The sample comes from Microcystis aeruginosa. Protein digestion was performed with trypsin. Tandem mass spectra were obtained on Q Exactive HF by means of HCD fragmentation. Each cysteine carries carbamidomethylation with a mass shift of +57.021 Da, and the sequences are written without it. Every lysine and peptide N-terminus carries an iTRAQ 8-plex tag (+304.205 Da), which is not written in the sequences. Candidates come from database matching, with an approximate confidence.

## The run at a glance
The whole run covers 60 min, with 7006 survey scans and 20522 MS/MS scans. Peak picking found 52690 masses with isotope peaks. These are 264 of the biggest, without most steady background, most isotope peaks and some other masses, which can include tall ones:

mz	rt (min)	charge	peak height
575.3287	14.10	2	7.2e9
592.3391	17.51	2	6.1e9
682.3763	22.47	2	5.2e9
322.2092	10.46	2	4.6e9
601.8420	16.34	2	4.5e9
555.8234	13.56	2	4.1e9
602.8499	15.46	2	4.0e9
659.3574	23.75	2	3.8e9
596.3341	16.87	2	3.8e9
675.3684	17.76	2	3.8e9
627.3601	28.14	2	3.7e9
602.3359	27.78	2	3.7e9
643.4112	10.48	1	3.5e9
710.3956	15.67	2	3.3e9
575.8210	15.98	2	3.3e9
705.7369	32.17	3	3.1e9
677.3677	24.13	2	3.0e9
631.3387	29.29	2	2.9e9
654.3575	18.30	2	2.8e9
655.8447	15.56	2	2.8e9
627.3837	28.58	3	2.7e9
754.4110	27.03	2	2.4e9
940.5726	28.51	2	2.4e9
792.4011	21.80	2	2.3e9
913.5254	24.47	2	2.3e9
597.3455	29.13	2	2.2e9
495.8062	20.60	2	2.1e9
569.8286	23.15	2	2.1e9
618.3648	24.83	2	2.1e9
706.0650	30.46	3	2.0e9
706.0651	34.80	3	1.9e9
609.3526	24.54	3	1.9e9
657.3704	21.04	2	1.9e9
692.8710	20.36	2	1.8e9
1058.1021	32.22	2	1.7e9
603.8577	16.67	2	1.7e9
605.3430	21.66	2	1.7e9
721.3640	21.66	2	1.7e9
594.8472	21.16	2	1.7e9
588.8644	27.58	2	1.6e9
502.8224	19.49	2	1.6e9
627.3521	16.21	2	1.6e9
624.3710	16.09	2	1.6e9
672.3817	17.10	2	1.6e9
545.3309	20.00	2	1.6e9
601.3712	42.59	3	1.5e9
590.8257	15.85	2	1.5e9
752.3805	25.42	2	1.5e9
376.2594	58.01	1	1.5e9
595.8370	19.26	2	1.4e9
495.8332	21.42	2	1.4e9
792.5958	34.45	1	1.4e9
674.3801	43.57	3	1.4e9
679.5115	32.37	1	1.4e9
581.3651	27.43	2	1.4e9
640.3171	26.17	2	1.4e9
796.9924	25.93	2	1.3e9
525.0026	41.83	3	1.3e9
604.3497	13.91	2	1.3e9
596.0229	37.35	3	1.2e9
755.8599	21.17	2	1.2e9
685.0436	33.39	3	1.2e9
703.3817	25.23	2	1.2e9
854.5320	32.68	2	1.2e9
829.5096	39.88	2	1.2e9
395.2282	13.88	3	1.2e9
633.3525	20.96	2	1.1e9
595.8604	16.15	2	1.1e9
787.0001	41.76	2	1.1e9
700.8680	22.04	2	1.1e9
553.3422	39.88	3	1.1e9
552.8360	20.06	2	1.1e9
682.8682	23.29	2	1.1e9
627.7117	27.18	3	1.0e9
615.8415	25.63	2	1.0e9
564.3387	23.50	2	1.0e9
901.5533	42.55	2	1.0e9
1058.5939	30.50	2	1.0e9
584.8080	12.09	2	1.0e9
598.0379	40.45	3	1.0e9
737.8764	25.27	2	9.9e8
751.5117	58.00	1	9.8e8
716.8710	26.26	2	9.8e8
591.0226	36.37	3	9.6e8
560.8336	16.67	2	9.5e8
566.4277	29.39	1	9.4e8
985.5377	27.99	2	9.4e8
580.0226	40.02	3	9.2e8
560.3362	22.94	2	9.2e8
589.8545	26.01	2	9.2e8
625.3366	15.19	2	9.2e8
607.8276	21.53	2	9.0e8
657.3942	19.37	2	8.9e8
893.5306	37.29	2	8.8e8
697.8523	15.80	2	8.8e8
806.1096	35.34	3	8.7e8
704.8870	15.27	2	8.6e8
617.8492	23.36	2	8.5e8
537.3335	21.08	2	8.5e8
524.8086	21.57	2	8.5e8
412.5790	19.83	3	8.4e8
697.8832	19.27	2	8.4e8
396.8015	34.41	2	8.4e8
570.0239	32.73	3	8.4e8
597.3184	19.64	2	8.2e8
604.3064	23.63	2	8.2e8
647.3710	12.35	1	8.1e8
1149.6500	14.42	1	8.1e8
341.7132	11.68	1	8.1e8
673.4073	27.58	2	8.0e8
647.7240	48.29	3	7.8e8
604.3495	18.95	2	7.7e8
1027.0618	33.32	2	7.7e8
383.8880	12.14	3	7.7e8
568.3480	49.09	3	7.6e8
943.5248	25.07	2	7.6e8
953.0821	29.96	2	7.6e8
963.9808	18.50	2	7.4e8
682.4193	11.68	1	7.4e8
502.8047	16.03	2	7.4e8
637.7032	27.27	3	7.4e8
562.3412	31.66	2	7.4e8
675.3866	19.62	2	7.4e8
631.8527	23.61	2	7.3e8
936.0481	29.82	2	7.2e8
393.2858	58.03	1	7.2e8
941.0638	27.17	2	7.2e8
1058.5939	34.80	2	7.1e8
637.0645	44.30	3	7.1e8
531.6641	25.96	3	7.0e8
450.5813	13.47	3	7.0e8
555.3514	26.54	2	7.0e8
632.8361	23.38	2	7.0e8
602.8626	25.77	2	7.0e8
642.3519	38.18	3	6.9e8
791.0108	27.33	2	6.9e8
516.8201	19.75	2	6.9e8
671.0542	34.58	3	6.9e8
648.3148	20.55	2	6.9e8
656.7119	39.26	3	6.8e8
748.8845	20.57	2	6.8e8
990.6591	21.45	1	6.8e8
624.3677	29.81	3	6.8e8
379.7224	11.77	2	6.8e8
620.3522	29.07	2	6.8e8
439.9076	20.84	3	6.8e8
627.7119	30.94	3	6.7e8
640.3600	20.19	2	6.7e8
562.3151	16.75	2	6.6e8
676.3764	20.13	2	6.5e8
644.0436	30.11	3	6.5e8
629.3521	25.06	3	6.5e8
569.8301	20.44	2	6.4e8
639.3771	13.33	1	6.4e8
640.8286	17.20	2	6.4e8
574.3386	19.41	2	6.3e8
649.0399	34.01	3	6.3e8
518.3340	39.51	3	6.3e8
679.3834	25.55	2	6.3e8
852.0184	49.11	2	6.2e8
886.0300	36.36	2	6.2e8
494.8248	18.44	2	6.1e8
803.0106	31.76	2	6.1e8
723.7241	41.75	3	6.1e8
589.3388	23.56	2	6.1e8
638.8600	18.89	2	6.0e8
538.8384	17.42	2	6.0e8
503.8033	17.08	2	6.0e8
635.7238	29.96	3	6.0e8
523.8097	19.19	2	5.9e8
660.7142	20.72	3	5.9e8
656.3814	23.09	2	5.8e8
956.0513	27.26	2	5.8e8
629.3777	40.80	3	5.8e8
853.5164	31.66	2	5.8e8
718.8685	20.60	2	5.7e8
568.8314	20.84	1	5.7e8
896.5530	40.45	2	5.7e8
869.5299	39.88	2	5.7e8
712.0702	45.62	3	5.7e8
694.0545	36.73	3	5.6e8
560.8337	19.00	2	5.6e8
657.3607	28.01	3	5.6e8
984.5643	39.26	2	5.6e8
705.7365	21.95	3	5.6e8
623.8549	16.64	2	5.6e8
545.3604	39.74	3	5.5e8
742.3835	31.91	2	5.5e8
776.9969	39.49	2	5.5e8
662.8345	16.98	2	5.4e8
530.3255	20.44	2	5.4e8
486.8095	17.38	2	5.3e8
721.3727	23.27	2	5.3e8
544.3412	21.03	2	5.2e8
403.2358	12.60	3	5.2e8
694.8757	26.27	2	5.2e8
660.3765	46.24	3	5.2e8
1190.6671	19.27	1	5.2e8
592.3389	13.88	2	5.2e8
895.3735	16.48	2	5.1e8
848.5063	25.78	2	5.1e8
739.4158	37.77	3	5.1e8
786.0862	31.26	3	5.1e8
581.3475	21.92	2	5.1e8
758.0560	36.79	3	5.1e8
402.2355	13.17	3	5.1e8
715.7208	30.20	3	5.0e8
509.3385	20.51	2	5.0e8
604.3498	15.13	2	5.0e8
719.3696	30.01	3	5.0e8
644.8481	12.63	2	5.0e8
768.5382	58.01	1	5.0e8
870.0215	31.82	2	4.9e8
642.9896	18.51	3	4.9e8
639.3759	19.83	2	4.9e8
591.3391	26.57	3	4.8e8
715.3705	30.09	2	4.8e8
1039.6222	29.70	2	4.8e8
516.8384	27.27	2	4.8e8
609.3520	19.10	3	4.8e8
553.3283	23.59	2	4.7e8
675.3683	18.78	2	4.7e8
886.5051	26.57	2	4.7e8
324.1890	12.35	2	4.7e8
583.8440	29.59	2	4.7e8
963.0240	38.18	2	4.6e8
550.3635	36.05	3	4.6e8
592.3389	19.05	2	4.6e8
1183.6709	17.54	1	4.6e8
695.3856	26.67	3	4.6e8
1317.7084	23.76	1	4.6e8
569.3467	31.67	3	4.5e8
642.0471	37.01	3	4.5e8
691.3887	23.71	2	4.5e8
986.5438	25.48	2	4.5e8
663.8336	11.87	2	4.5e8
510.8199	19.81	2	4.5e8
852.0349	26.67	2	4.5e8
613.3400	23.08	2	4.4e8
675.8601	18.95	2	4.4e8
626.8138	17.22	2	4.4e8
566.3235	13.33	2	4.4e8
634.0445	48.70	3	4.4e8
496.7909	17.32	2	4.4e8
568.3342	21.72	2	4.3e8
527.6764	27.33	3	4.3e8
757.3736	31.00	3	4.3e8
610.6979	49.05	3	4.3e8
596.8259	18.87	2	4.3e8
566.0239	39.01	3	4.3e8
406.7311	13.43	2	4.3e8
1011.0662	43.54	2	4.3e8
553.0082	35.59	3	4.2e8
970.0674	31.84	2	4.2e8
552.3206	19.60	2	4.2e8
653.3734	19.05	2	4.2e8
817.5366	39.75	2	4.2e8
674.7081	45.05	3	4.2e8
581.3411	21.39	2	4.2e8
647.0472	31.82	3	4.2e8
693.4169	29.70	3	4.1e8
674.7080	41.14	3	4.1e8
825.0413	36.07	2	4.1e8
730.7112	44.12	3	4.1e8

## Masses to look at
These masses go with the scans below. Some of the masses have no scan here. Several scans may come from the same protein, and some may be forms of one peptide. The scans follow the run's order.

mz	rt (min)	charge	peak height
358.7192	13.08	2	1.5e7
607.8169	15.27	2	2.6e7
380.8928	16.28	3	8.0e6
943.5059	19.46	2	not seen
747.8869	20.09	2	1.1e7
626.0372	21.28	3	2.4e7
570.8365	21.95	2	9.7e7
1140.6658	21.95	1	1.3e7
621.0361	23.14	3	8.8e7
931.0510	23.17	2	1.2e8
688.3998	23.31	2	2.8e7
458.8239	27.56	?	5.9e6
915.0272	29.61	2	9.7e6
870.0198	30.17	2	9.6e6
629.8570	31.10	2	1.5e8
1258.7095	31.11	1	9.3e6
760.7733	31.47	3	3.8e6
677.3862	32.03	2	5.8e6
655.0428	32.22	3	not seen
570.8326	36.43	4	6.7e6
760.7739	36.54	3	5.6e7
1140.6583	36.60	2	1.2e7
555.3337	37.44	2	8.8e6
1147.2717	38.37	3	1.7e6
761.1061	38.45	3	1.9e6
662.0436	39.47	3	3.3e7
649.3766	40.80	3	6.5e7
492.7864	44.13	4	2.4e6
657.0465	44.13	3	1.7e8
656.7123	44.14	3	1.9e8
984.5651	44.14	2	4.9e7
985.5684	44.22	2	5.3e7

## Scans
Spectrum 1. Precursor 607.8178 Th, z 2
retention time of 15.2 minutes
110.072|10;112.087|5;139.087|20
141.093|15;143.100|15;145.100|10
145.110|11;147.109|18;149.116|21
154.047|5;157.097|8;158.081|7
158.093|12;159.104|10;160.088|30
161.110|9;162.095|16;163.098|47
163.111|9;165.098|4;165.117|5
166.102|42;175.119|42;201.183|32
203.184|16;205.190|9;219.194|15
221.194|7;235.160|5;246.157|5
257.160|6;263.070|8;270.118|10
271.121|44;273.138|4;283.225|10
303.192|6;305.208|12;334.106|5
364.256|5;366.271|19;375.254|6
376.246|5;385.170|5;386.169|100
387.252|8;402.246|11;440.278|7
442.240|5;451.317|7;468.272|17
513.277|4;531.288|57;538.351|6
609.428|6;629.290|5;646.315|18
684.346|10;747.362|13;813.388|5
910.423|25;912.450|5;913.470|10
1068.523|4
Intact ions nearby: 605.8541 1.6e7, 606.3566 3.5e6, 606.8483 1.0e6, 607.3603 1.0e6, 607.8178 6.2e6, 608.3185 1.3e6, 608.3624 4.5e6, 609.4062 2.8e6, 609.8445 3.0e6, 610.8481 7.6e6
Assignments:
175.119: y1 +R
402.246: y3 +QV
531.288: y4 +E
646.315: y5 +N[+0.9840]
747.362: y6 +T
468.272: b1 +Y
684.346: b3 +TN[+0.9840]
813.388: b4 +E
158.093: y1-17
257.160: y2-17
513.277: y4-18
629.290: y5-17
440.278: a1
112.087: imm R-17
Best match: YTN[+0.9840]EQVR (firm)
From: Mo-dependent nitrogenase-like (MAE_18160, B0JWF8)

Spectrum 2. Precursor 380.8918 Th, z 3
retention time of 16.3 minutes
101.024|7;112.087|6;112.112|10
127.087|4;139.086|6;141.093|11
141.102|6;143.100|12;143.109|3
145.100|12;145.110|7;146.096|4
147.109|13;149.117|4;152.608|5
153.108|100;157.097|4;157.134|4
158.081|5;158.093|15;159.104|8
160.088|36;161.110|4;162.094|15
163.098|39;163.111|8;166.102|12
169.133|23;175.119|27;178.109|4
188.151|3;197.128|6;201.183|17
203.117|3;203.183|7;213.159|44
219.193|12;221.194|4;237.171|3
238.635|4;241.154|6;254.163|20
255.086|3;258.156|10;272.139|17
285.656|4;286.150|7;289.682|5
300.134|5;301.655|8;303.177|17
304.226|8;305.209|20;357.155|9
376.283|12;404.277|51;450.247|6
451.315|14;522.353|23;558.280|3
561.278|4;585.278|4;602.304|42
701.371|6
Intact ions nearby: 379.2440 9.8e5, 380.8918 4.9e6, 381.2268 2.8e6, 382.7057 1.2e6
Assignments:
175.119: y1 +R
303.177: y3 +GA
450.247: y4 +F
404.277: b1 +V
158.093: y1-17
286.150: y3-17
376.283: a1
112.087: imm R-17
Best match: VVSTFGAR (good)
From: Putative sugar kinase (MAE_27510, B0JJD1)

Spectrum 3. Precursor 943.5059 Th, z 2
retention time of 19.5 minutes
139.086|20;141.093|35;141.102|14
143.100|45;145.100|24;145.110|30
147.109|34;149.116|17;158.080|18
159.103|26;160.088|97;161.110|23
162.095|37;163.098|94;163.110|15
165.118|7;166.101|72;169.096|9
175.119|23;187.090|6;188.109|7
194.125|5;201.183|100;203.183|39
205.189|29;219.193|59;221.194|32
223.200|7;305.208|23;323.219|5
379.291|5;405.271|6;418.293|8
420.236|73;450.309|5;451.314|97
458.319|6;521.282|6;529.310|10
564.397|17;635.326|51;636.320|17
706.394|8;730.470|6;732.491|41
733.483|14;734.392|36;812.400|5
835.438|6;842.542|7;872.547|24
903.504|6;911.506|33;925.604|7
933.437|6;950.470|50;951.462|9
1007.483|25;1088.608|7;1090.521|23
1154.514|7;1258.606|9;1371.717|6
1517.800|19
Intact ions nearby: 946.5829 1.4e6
Assignments:
451.314: y1 +K
564.397: y2 +I
732.491: y4 +PA
420.236: b1 +D
521.282: b2 +T
635.326: b3 +N
734.392: b4 +V
835.438: b5 +T
950.470: b6 +D
1007.483: b7 +G
1154.514: b8 +M[+15.9949]
872.547: y6-64
1088.608: y8-64
933.437: b6-17
1090.521: b8-64
1258.606: b10-64
706.394: a4
911.506: p-64^2
305.208: intact tag
Best match: DTNVTDGM[+15.9949]PAIK (firm)
From: 2,3-bisphosphoglycerate-independent phosphoglycerate mutase (gpmI, B0JLN5)

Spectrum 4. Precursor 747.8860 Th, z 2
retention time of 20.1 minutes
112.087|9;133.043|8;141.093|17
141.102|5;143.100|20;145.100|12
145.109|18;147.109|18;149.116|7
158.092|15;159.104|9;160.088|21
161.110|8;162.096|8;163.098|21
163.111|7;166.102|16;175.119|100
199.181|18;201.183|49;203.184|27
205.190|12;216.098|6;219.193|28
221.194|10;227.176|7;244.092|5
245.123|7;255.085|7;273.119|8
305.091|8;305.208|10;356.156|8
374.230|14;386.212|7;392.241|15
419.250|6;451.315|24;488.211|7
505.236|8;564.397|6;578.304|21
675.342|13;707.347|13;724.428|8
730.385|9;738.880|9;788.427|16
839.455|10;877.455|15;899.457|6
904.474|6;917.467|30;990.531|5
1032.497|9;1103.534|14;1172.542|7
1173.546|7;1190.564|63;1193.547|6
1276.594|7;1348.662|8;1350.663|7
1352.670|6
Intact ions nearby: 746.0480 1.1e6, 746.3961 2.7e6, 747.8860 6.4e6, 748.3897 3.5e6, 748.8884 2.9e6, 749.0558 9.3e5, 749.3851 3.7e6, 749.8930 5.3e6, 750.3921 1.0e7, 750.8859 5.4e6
Assignments:
175.119: y1 +R
505.236: y4 +SQD
675.342: y6 +GI
788.427: y7 +L
917.467: y8 +E
1032.497: y9 +D
1103.534: y10 +A
392.241: b1 +S
578.304: b3 +AD
707.347: b4 +E
877.455: b6 +LG
990.531: b7 +I
158.092: y1-17
273.119: y2-17
488.211: y4-17
899.457: y8-18
738.880: p-18^2
112.087: imm R-17
Best match: SADELGISQDR (firm)
From: O-GlcNAc transferase C-terminal domain-containing protein (MAE_07840, B0JQE7)

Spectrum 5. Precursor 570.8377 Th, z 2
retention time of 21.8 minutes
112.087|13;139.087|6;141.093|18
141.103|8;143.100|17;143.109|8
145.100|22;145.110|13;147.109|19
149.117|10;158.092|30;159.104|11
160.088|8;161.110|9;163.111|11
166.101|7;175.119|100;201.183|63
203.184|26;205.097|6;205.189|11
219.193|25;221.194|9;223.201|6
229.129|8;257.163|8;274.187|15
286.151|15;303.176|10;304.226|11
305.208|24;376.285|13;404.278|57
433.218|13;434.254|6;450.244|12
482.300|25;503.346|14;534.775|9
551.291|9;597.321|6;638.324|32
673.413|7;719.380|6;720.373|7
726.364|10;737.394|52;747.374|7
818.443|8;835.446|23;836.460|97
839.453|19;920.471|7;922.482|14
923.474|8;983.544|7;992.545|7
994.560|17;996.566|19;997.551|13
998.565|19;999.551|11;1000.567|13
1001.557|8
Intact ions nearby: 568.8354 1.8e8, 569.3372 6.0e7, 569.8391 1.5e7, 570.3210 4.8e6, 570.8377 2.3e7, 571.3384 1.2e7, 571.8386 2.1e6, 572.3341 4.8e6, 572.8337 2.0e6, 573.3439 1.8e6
The same neutral mass as scan 2, in a different charge state, but 5 min later. Recurring here: that scan's b1, y1, y3 and y4.
Assignments:
175.119: y1 +R
303.176: y3 +GA
450.244: y4 +F
551.291: y5 +T
638.324: y6 +S
737.394: y7 +V
404.278: b1 +V
503.346: b2 +V
158.092: y1-17
229.129: y2-17
286.151: y3-17
433.218: y4-17
719.380: y7-18
720.373: y7-17
673.413: b4-18
376.285: a1
112.087: imm R-17
Best match: VVSTFGAR (firm)
From: Putative sugar kinase (MAE_27510, B0JJD1)

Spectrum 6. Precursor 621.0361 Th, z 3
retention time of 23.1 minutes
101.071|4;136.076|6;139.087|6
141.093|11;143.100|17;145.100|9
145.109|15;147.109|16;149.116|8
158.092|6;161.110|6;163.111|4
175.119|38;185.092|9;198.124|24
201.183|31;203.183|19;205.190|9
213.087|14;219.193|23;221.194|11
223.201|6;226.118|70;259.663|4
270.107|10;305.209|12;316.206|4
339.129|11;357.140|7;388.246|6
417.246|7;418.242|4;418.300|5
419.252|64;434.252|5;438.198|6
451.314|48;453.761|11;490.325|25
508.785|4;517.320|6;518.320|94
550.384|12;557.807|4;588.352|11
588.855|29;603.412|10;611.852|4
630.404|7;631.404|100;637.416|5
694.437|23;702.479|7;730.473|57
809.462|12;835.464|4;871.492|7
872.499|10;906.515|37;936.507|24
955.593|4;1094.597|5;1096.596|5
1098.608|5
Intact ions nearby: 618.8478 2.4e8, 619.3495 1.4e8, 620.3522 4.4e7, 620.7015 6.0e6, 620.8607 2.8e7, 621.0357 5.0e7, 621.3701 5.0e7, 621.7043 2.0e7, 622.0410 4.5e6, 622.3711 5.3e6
Assignments:
451.314: y1 +K
550.384: y2 +V
637.416: y3 +S
694.437: y4 +G
809.462: y5 +D
906.515: y6 +P
453.761: y6^2
419.252: b1 +N
518.320: b2 +V
631.404: b3 +L
730.473: b4 +V
508.785: y7-18^2
557.807: y8-17^2
490.325: a2
603.412: a3
702.479: a4
185.092: PD-28 internal
198.124: PQ-28 internal
213.087: PD internal
226.118: PQ internal
270.107: PDG internal
357.140: PDGS internal
438.198: PQPD internal
101.071: imm Q
305.209: intact tag
Best match: NVLVPQPDGSVK (firm)
From: Pyruvate/2-oxoglutarate dehydrogenase complex,dihydrolipoamide dehydrogenase (E3) component (MAE_46800, B0JUQ4)

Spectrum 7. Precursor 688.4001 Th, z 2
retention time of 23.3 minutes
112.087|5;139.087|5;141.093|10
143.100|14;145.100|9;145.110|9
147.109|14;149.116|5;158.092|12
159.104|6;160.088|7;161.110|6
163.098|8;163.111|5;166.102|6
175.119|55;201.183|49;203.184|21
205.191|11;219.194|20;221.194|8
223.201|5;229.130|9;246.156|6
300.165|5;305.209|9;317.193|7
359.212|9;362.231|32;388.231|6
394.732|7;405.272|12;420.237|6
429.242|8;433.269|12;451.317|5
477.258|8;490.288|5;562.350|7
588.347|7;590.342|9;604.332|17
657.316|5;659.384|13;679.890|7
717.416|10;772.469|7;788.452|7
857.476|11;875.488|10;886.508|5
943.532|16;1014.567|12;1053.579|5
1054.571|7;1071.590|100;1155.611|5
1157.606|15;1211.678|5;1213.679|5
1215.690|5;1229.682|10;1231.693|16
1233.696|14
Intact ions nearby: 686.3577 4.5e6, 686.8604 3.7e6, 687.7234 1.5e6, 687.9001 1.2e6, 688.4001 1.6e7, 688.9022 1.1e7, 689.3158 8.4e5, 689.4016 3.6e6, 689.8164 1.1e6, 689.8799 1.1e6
Assignments:
175.119: y1 +R
246.156: y2 +A
317.193: y3 +A
388.231: y4 +A
588.347: y6 +SL
659.384: y7 +A
772.469: y8 +L
886.508: y9 +N
943.532: y10 +G
1014.567: y11 +A
362.231: b1 +G
433.269: b2 +A
490.288: b3 +G
604.332: b4 +N
717.416: b5 +L
788.452: b6 +A
875.488: b7 +S
158.092: y1-17
229.130: y2-17
300.165: y3-17
857.476: b7-18
405.272: a2
679.890: p-17^2
112.087: imm R-17
Best match: GAGNLASLAAAR (firm)
From: Putative sugar kinase (MAE_27510, B0JJD1)

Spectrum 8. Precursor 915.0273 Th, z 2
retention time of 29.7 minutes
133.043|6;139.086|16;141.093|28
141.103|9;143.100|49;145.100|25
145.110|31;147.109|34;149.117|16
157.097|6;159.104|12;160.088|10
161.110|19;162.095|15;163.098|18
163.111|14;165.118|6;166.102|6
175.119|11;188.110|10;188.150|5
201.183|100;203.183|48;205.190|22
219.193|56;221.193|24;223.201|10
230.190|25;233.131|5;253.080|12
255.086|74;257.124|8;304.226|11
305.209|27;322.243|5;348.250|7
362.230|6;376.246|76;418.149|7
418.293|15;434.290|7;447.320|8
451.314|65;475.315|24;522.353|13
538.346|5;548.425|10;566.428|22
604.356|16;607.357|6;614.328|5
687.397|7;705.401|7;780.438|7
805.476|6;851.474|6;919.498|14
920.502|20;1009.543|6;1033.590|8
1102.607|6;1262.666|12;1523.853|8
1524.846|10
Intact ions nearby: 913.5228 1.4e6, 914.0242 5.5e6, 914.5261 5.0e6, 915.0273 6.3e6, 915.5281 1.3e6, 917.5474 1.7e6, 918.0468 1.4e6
Assignments:
451.314: y1 +K
522.353: y2 +A
376.246: b1 +A
475.315: b2 +V
604.356: b3 +E
705.401: b4 +T
919.498: b6 +VD
434.290: y1-17
687.397: b4-18
348.250: a1
447.320: a2
133.043: imm C(cam)
305.209: intact tag
920.502: b6 13C
Best match: AVETVDLCLAK isolated at M+2 (firm)
From: 2,3-bisphosphoglycerate-independent phosphoglycerate mutase (gpmI, B0JLN5)

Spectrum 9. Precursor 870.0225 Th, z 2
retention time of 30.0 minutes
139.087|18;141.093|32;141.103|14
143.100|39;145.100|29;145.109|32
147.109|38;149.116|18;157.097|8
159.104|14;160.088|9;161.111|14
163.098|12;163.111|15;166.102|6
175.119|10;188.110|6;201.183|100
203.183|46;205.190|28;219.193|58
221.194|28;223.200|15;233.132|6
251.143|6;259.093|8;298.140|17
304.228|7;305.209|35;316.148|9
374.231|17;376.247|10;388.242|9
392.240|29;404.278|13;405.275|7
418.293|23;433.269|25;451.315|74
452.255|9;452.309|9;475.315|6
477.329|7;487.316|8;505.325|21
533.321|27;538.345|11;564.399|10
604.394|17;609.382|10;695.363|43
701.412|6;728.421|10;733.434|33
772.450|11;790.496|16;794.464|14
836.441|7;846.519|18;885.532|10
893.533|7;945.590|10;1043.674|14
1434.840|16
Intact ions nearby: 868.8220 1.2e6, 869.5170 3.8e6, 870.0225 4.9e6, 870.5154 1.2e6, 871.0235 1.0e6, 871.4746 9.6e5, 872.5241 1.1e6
Assignments:
451.315: y1 +K
538.345: y2 +S
609.382: y3 +A
794.464: y5 +GQ
893.533: y6 +V
392.240: b1 +S
505.325: b2 +I
604.394: b3 +V
733.434: b4 +E
846.519: b5 +I
945.590: b6 +V
487.316: b2-18
477.329: a2
305.209: intact tag
Best match: SIVEIVGQASK (good)
From: adenosine deaminase (MAE_50410, B0JWX6)

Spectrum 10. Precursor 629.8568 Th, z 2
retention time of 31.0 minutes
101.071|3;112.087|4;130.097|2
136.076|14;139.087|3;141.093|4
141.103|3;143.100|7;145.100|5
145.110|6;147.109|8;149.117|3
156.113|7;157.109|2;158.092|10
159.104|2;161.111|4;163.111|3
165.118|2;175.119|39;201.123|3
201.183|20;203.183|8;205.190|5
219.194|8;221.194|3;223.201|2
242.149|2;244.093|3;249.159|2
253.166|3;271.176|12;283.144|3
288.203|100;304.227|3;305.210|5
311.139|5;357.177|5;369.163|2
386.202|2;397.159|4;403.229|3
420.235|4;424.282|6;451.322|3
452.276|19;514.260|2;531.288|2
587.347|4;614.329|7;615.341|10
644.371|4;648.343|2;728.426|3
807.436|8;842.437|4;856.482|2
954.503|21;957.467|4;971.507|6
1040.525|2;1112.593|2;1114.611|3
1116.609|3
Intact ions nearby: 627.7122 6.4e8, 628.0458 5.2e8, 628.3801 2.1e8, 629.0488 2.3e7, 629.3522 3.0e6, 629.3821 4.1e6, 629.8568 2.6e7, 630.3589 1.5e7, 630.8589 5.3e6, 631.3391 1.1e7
Assignments:
175.119: y1 +R
288.203: y2 +L
403.229: y3 +D
531.288: y4 +Q
644.371: y5 +L
807.436: y6 +Y
452.276: b1 +F
615.341: b2 +Y
728.426: b3 +L
856.482: b4 +Q
971.507: b5 +D
157.109: y1-18
158.092: y1-17
271.176: y2-17
386.202: y3-17
514.260: y4-17
424.282: a1
587.347: a2
242.149: LQ internal
244.093: QD internal
357.177: LQD internal
101.071: imm Q
112.087: imm R-17
136.076: imm Y
305.210: intact tag
Best match: FYLQDLR (firm)
From: Putative sugar kinase (MAE_27510, B0JJD1)

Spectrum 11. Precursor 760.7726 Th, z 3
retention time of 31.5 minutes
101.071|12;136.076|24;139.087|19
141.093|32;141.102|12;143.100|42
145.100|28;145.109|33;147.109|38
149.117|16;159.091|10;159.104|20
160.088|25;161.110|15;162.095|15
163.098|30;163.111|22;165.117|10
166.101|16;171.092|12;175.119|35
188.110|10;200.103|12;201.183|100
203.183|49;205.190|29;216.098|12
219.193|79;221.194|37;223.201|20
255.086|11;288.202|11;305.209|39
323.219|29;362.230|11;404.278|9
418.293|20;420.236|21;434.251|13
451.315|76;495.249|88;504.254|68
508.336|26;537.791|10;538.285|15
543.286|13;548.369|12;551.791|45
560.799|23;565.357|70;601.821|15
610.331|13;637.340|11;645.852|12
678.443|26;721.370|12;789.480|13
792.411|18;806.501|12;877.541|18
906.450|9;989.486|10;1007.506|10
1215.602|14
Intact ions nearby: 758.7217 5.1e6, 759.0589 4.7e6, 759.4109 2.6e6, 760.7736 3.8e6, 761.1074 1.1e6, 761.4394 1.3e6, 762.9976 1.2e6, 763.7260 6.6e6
Assignments:
451.315: y1 +K
508.336: y2 +G
565.357: y3 +G
678.443: y4 +L
806.501: y5 +Q
877.541: y6 +A
721.370: b6
792.411: b7 +A
906.450: b8 +N
1007.506: b9 +T
789.480: y5-17
989.486: b9-18
101.071: imm Q
305.209: intact tag
Best match: SGGGSAANTLVAIAQLGGK (firm)
From: a variant or close relative of Putative sugar kinase (MAE_27510, B0JJD1)

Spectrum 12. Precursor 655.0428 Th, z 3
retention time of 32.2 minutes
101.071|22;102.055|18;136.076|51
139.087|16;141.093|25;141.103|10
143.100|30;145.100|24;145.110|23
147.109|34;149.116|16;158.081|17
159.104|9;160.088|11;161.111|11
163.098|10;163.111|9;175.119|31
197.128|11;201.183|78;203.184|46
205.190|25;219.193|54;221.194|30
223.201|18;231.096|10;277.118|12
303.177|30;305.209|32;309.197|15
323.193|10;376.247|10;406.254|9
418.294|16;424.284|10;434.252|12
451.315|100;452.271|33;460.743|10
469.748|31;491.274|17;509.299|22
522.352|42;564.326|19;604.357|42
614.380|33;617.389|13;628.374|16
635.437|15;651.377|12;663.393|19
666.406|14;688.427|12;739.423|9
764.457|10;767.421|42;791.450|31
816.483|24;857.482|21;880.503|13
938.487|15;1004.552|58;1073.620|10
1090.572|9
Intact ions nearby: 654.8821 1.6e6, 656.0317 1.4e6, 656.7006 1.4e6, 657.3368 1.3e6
Assignments:
451.315: y1 +K
522.352: y2 +A
635.437: y3 +L
406.254: b1 +T
564.326: b3 +GT
663.393: b4 +V
791.450: b5 +Q
938.487: b6 +M[+15.9949]
101.071: imm Q
102.055: imm E
305.209: intact tag
Best match: TGTVQM[+15.9949]FELLAK isolated at M+1 (firm)
From: Bidirectional hydrogenase diaphorase subunit (hoxF, B0JFG9)

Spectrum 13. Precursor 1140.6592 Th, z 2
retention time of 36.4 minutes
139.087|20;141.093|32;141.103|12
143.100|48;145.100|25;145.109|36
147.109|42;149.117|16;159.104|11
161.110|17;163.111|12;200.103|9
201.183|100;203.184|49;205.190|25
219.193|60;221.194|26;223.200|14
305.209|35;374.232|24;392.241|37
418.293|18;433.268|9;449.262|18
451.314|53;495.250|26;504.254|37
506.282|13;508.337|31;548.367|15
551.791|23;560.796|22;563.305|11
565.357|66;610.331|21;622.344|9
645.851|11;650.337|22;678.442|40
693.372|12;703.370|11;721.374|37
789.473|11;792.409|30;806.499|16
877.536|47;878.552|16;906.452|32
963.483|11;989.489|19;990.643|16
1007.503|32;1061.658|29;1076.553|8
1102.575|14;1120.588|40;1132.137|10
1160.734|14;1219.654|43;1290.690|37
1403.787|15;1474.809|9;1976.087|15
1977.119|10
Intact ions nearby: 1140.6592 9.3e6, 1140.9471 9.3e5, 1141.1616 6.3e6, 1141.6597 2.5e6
Same neutral mass as scan 11, at another charge, but 5 min later. The peaks in common include scan 11's b8, b9, y1, y2, y3, y4, y5 and y6.
Assignments:
451.314: y1 +K
508.337: y2 +G
565.357: y3 +G
678.442: y4 +L
806.499: y5 +Q
877.536: y6 +A
1061.658: y8 +AI
1160.734: y9 +V
392.241: b1 +S
449.262: b2 +G
506.282: b3 +G
563.305: b4 +G
650.337: b5 +S
721.374: b6 +A
792.409: b7 +A
906.452: b8 +N
1007.503: b9 +T
1120.588: b10 +L
1219.654: b11 +V
1290.690: b12 +A
1474.809: b14 +IA
789.473: y5-17
703.370: b6-18
989.489: b9-18
1102.575: b10-18
622.344: a5
1132.137: p-17^2
200.103: AQ internal
305.209: intact tag
Best match: SGGGSAANTLVAIAQLGGK (firm)
From: a variant or close relative of Putative sugar kinase (MAE_27510, B0JJD1)

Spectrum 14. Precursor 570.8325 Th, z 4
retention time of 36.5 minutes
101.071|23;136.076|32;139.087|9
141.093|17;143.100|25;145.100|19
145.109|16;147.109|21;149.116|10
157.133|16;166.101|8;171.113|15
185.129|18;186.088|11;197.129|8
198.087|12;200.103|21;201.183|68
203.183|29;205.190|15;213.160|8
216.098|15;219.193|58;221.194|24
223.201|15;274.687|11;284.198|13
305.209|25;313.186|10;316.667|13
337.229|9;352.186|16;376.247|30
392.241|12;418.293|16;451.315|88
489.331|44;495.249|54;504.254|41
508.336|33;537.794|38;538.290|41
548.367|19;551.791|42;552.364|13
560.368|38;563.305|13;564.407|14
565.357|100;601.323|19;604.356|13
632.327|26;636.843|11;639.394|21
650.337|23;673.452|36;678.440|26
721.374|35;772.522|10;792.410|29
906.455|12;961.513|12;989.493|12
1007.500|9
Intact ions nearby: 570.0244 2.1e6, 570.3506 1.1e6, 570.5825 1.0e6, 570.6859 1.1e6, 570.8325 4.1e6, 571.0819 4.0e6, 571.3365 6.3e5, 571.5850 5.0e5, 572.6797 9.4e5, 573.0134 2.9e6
The same neutral mass as scan 13, at another charge and at about the same time. The peaks in common include that scan's b6, b7, b8, b9, y1, y2, y3 and y4.
Assignments:
451.315: y1 +K
508.336: y2 +G
565.357: y3 +G
678.440: y4 +L
392.241: b1 +S
563.305: b4 +GGG
650.337: b5 +S
721.374: b6 +A
792.410: b7 +A
906.455: b8 +N
1007.500: b9 +T
632.327: b5-18
989.493: b9-18
198.087: GSA-18 internal
216.098: GSA internal
313.186: IAQ internal
101.071: imm Q
305.209: intact tag
Best match: SGGGSAANTLVAIAQLGGK (firm)
From: a variant or close relative of Putative sugar kinase (MAE_27510, B0JJD1)

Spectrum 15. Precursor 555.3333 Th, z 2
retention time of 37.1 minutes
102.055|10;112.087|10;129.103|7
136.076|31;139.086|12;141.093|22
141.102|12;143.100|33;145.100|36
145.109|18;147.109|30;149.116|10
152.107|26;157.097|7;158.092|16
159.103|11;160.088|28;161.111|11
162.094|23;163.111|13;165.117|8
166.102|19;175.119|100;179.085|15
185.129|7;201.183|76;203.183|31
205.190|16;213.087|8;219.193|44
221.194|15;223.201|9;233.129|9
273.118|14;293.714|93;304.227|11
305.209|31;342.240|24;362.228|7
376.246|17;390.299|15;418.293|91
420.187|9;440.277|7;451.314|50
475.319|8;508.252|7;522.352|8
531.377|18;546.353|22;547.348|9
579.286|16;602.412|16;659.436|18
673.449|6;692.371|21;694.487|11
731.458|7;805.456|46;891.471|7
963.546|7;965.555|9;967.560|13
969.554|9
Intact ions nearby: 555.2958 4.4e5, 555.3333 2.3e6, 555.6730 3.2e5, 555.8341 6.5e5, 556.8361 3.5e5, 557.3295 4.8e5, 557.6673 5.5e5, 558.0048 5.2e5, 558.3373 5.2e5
Assignments:
175.119: y1 +R
508.252: y4 +AFD
579.286: y5 +A
692.371: y6 +L
418.293: b1 +L
531.377: b2 +L
602.412: b3 +A
673.449: b4 +A
158.092: y1-17
273.118: y2-17
420.187: y3-17
390.299: a1
112.087: imm R-17
305.209: intact tag
Best match: LLAAFDR (firm)
From: Pentapeptide repeat-containing protein (MAE_19780, B0JXH3)

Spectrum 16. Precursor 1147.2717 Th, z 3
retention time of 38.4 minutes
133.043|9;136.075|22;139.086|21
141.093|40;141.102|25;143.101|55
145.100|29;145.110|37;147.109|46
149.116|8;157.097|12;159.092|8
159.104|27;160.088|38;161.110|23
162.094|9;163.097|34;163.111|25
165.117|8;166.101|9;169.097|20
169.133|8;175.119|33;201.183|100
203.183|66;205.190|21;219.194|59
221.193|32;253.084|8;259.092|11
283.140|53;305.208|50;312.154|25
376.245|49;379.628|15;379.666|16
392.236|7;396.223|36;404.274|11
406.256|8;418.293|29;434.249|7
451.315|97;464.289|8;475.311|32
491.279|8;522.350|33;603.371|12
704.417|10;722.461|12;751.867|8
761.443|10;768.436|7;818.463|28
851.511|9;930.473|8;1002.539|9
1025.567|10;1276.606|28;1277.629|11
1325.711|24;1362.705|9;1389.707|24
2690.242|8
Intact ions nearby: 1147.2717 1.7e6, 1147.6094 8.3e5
Assignments:
451.315: y1 +K
522.350: y2 +A
722.461: y4 +SL
851.511: y5 +E
1325.711: y9
1025.567: y16^2
376.245: b1 +A
475.311: b2 +V
603.371: b3 +Q
704.417: b4 +T
761.443: b5 +G
818.463: b6 +G
1002.539: b8 +PS
1276.606: b11 +GGC
1389.707: b12 +I
312.154: PVD internal
396.223: IPAN internal
133.043: imm C(cam)
136.075: imm Y
305.208: intact tag
Best match: AVQTGGPSGGCIPANLLDTPVDYESLAK isolated at M+1 (good)
From: Bidirectional hydrogenase diaphorase subunit (hoxF, B0JFG9)

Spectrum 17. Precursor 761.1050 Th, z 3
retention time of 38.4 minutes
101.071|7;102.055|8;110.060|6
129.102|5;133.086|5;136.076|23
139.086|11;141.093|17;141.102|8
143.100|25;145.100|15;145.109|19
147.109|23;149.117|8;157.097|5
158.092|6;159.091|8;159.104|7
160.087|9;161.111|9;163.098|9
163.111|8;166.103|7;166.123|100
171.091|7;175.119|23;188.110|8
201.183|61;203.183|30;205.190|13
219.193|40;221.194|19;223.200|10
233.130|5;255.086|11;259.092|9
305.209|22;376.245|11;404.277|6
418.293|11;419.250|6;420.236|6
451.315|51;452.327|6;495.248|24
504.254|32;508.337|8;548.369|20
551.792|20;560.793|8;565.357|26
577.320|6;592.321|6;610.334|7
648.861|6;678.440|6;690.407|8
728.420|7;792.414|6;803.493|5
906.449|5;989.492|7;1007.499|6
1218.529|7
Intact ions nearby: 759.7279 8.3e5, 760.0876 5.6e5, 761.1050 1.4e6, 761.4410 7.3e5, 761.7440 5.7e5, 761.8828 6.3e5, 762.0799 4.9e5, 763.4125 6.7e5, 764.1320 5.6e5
Assignments:
451.315: y1 +K
508.337: y2 +G
565.357: y3 +G
678.440: y4 +L
792.414: b7
906.449: b8 +N
1007.499: b9 +T
989.492: b9-18
101.071: imm Q
305.209: intact tag
Best match: SGGGSAANTLVAIAQLGGK isolated at M+1 (good); SGGGSAANTLVAIAQ[+0.9840]LGGK (speculative)
From: a variant or close relative of Putative sugar kinase (MAE_27510, B0JJD1)

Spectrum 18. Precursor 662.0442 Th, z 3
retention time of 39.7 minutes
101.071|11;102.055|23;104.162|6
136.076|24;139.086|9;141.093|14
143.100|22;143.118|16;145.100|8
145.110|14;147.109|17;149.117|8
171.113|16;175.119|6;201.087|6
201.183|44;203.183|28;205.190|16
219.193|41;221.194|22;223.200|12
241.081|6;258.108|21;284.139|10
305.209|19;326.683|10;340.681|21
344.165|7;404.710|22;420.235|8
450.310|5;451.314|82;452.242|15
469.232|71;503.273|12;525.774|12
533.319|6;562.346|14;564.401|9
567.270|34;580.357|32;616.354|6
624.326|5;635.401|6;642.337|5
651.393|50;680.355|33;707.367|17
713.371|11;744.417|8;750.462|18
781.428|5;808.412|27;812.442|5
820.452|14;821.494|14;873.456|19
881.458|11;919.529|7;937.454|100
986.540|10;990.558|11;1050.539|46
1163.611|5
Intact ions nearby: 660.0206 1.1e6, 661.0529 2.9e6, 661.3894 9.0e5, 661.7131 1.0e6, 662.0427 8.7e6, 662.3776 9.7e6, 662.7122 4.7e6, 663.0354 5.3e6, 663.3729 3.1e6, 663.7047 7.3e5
Assignments:
451.314: y1 +K
580.357: y2 +E
651.393: y3 +A
750.462: y4 +V
821.494: y5 +A
452.242: b1 +M[+15.9949]
567.270: b2 +D
680.355: b3 +L
808.412: b4 +Q
937.454: b5 +E
1050.539: b6 +L
1163.611: b7 +L
562.346: y2-18
503.273: b2-64
616.354: b3-64
744.417: b4-64
873.456: b5-64
986.540: b6-64
101.071: imm Q
102.055: imm E
305.209: intact tag
Best match: M[+15.9949]DLQELLAVAEK (firm)
From: Bidirectional hydrogenase diaphorase subunit (hoxF, B0JFG9)
Looks chimeric with: CLELVAVLSDQK, charge 3, m/z 661.72; its peaks: b3 707.367, y4 781.428, b4 820.452, b6 990.558

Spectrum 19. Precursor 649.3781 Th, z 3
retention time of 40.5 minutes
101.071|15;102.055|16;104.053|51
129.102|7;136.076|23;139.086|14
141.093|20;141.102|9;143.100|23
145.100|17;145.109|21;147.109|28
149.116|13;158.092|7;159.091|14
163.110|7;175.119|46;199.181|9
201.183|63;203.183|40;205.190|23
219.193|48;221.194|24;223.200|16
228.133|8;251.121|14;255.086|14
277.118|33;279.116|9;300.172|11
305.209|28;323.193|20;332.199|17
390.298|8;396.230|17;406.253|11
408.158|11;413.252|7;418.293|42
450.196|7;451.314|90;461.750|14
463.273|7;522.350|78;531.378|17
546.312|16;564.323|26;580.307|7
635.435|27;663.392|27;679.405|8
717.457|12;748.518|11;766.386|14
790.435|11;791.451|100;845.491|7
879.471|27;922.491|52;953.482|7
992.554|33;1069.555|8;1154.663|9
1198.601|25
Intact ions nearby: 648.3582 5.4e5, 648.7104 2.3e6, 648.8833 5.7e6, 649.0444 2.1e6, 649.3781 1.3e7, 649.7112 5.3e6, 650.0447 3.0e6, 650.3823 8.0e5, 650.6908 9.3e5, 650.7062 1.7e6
Assignments:
451.314: y1 +K
522.350: y2 +A
635.435: y3 +L
748.518: y4 +L
406.253: b1 +T
463.273: b2 +G
564.323: b3 +T
663.392: b4 +V
791.451: b5 +Q
922.491: b6 +M
1069.555: b7 +F
1198.601: b8 +E
546.312: b3-18
408.158: MFE internal
101.071: imm Q
102.055: imm E
104.053: imm M
305.209: intact tag
Best match: TGTVQMFELLAK (firm)
From: Bidirectional hydrogenase diaphorase subunit (hoxF, B0JFG9)

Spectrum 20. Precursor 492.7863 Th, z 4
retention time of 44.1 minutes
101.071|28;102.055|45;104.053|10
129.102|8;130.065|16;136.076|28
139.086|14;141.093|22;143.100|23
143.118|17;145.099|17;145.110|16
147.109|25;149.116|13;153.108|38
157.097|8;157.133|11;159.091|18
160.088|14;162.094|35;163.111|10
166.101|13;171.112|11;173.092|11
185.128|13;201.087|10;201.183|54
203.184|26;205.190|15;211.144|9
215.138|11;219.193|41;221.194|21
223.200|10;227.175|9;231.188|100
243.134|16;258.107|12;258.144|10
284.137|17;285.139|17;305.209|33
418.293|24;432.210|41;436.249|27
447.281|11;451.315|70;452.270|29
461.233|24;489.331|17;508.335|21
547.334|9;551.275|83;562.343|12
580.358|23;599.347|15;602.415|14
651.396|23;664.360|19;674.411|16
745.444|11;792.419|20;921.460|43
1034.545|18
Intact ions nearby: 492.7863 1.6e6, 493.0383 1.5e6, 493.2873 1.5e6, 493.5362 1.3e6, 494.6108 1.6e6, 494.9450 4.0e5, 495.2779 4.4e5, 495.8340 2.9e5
Compared with scan 18, this peptide measures about 15.99 Da lighter. Shared peaks include that scan's y1, y2 and y3. Moved by the same mass: scan 18's b1 to 436.249, b2 to 551.275, b3 to 664.360, b4 to 792.419, b5 to 921.460.
Assignments:
451.315: y1 +K
580.358: y2 +E
651.396: y3 +A
436.249: b1 +M
551.275: b2 +D
664.360: b3 +L
792.419: b4 +Q
921.460: b5 +E
1034.545: b6 +L
562.343: y2-18
101.071: imm Q
102.055: imm E
104.053: imm M
305.209: intact tag
Best match: MDLQELLAVAEK (firm)
From: Bidirectional hydrogenase diaphorase subunit (hoxF, B0JFG9)

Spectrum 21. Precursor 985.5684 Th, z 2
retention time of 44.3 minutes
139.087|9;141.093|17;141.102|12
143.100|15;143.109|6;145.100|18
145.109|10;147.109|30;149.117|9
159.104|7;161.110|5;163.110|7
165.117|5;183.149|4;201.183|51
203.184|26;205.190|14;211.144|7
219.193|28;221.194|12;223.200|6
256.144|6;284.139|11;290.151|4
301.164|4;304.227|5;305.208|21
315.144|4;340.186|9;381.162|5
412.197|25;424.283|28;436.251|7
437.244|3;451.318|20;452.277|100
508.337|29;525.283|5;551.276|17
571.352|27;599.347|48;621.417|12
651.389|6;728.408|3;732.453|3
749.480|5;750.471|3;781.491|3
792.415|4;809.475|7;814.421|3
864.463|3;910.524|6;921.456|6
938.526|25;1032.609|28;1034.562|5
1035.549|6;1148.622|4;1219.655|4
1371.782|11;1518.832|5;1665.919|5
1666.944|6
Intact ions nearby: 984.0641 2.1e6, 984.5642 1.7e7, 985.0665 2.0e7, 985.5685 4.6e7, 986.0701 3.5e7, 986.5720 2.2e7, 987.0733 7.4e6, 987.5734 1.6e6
Assignments:
451.318: y1 +K
651.389: y3 +AE
750.471: y4 +V
436.251: b1 +M
551.276: b2 +D
792.415: b4 +LQ
921.456: b5 +E
1034.562: b6 +L
732.453: y4-18
305.208: intact tag
Best match: MDLQELLAVAEK isolated at M+2 (good)
From: Bidirectional hydrogenase diaphorase subunit (hoxF, B0JFG9)

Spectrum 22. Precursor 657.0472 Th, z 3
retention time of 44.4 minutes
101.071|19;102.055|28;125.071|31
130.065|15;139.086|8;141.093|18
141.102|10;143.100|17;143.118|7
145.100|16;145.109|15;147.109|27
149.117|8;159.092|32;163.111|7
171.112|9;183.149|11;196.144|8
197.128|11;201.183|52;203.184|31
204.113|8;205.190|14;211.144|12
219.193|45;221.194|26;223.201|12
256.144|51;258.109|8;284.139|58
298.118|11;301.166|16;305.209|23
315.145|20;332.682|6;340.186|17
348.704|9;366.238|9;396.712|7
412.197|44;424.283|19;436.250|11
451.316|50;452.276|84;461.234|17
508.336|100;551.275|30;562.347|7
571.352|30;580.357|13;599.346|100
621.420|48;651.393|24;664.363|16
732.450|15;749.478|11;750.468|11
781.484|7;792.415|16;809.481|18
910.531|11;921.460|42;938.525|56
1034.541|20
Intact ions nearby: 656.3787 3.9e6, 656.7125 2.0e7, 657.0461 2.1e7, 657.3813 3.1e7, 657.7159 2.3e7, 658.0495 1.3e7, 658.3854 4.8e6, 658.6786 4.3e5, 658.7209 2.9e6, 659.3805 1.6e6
Assignments:
451.316: y1 +K
580.357: y2 +E
651.393: y3 +A
750.468: y4 +V
436.250: b1 +M
551.275: b2 +D
664.363: b3 +L
792.415: b4 +Q
921.460: b5 +E
1034.541: b6 +L
562.347: y2-18
732.450: y4-18
101.071: imm Q
102.055: imm E
305.209: intact tag
Best match: MDLQELLAVAEK isolated at M+1 (firm)
From: Bidirectional hydrogenase diaphorase subunit (hoxF, B0JFG9)

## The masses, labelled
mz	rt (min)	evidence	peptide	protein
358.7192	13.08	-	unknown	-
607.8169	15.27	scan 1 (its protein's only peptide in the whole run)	YTN[+0.9840]EQVR	Mo-dependent nitrogenase-like (B0JWF8) (rests on one peptide)
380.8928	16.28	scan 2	VVSTFGAR	Putative sugar kinase (B0JJD1)
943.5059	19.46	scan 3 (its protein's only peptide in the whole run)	DTNVTDGM[+15.9949]PAIK	gpmI (rests on one peptide)
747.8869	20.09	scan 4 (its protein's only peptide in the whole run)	SADELGISQDR	O-GlcNAc transferase C-terminal domain-containing protein (B0JQE7) (rests on one peptide)
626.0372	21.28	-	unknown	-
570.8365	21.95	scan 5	VVSTFGAR	Putative sugar kinase (B0JJD1)
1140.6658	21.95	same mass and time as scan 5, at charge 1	VVSTFGAR	Putative sugar kinase (B0JJD1)
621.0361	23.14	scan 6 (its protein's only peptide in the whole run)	NVLVPQPDGSVK	Pyruvate/2-oxoglutarate dehydrogenase complex,dihydrolipoamide dehydrogenase (E3) component (B0JUQ4) (rests on one peptide)
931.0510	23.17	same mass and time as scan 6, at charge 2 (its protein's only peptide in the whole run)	NVLVPQPDGSVK	Pyruvate/2-oxoglutarate dehydrogenase complex,dihydrolipoamide dehydrogenase (E3) component (B0JUQ4) (rests on one peptide)
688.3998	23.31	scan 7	GAGNLASLAAAR	Putative sugar kinase (B0JJD1)
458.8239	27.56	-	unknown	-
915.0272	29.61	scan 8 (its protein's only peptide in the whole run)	AVETVDLCLAK isolated at M+2	gpmI (rests on one peptide)
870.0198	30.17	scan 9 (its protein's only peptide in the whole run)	SIVEIVGQASK	adenosine deaminase (B0JWX6) (rests on one peptide)
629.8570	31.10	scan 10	FYLQDLR	Putative sugar kinase (B0JJD1)
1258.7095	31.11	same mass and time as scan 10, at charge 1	FYLQDLR	Putative sugar kinase (B0JJD1)
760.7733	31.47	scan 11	SGGGSAANTLVAIAQLGGK	a variant or close relative of Putative sugar kinase (B0JJD1)
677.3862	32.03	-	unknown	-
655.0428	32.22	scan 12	TGTVQM[+15.9949]FELLAK isolated at M+1	hoxF
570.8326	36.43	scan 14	SGGGSAANTLVAIAQLGGK	a variant or close relative of Putative sugar kinase (B0JJD1)
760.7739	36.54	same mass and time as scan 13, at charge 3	SGGGSAANTLVAIAQLGGK	a variant or close relative of Putative sugar kinase (B0JJD1)
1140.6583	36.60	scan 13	SGGGSAANTLVAIAQLGGK	a variant or close relative of Putative sugar kinase (B0JJD1)
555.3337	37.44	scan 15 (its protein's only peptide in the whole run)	LLAAFDR	Pentapeptide repeat-containing protein (B0JXH3) (rests on one peptide)
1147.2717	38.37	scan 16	AVQTGGPSGGCIPANLLDTPVDYESLAK isolated at M+1	hoxF
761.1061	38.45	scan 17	SGGGSAANTLVAIAQLGGK isolated at M+1	a variant or close relative of Putative sugar kinase (B0JJD1)
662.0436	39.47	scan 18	M[+15.9949]DLQELLAVAEK	hoxF
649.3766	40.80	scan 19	TGTVQMFELLAK	hoxF
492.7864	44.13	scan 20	MDLQELLAVAEK	hoxF
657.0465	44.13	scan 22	MDLQELLAVAEK isolated at M+1	hoxF
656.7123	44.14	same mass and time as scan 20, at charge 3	MDLQELLAVAEK	hoxF
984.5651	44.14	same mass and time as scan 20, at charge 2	MDLQELLAVAEK	hoxF
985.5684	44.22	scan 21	MDLQELLAVAEK isolated at M+2	hoxF

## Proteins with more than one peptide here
- Scans 2, 5, 7, 10, 11, 13, 14 and 17: 4 peptides of Putative sugar kinase (MAE_27510, B0JJD1) or of its close relatives.
- Scans 3 and 8: 2 peptides of 2,3-bisphosphoglycerate-independent phosphoglycerate mutase (gpmI, B0JLN5). These scans cover residues 157-168 and 412-422 of its 532 residues.
- Scans 12, 16, 18, 19, 20, 21 and 22: 3 peptides of Bidirectional hydrogenase diaphorase subunit (hoxF, B0JFG9). These scans cover residues 1-12, 393-420 and 463-474 of its 535 residues.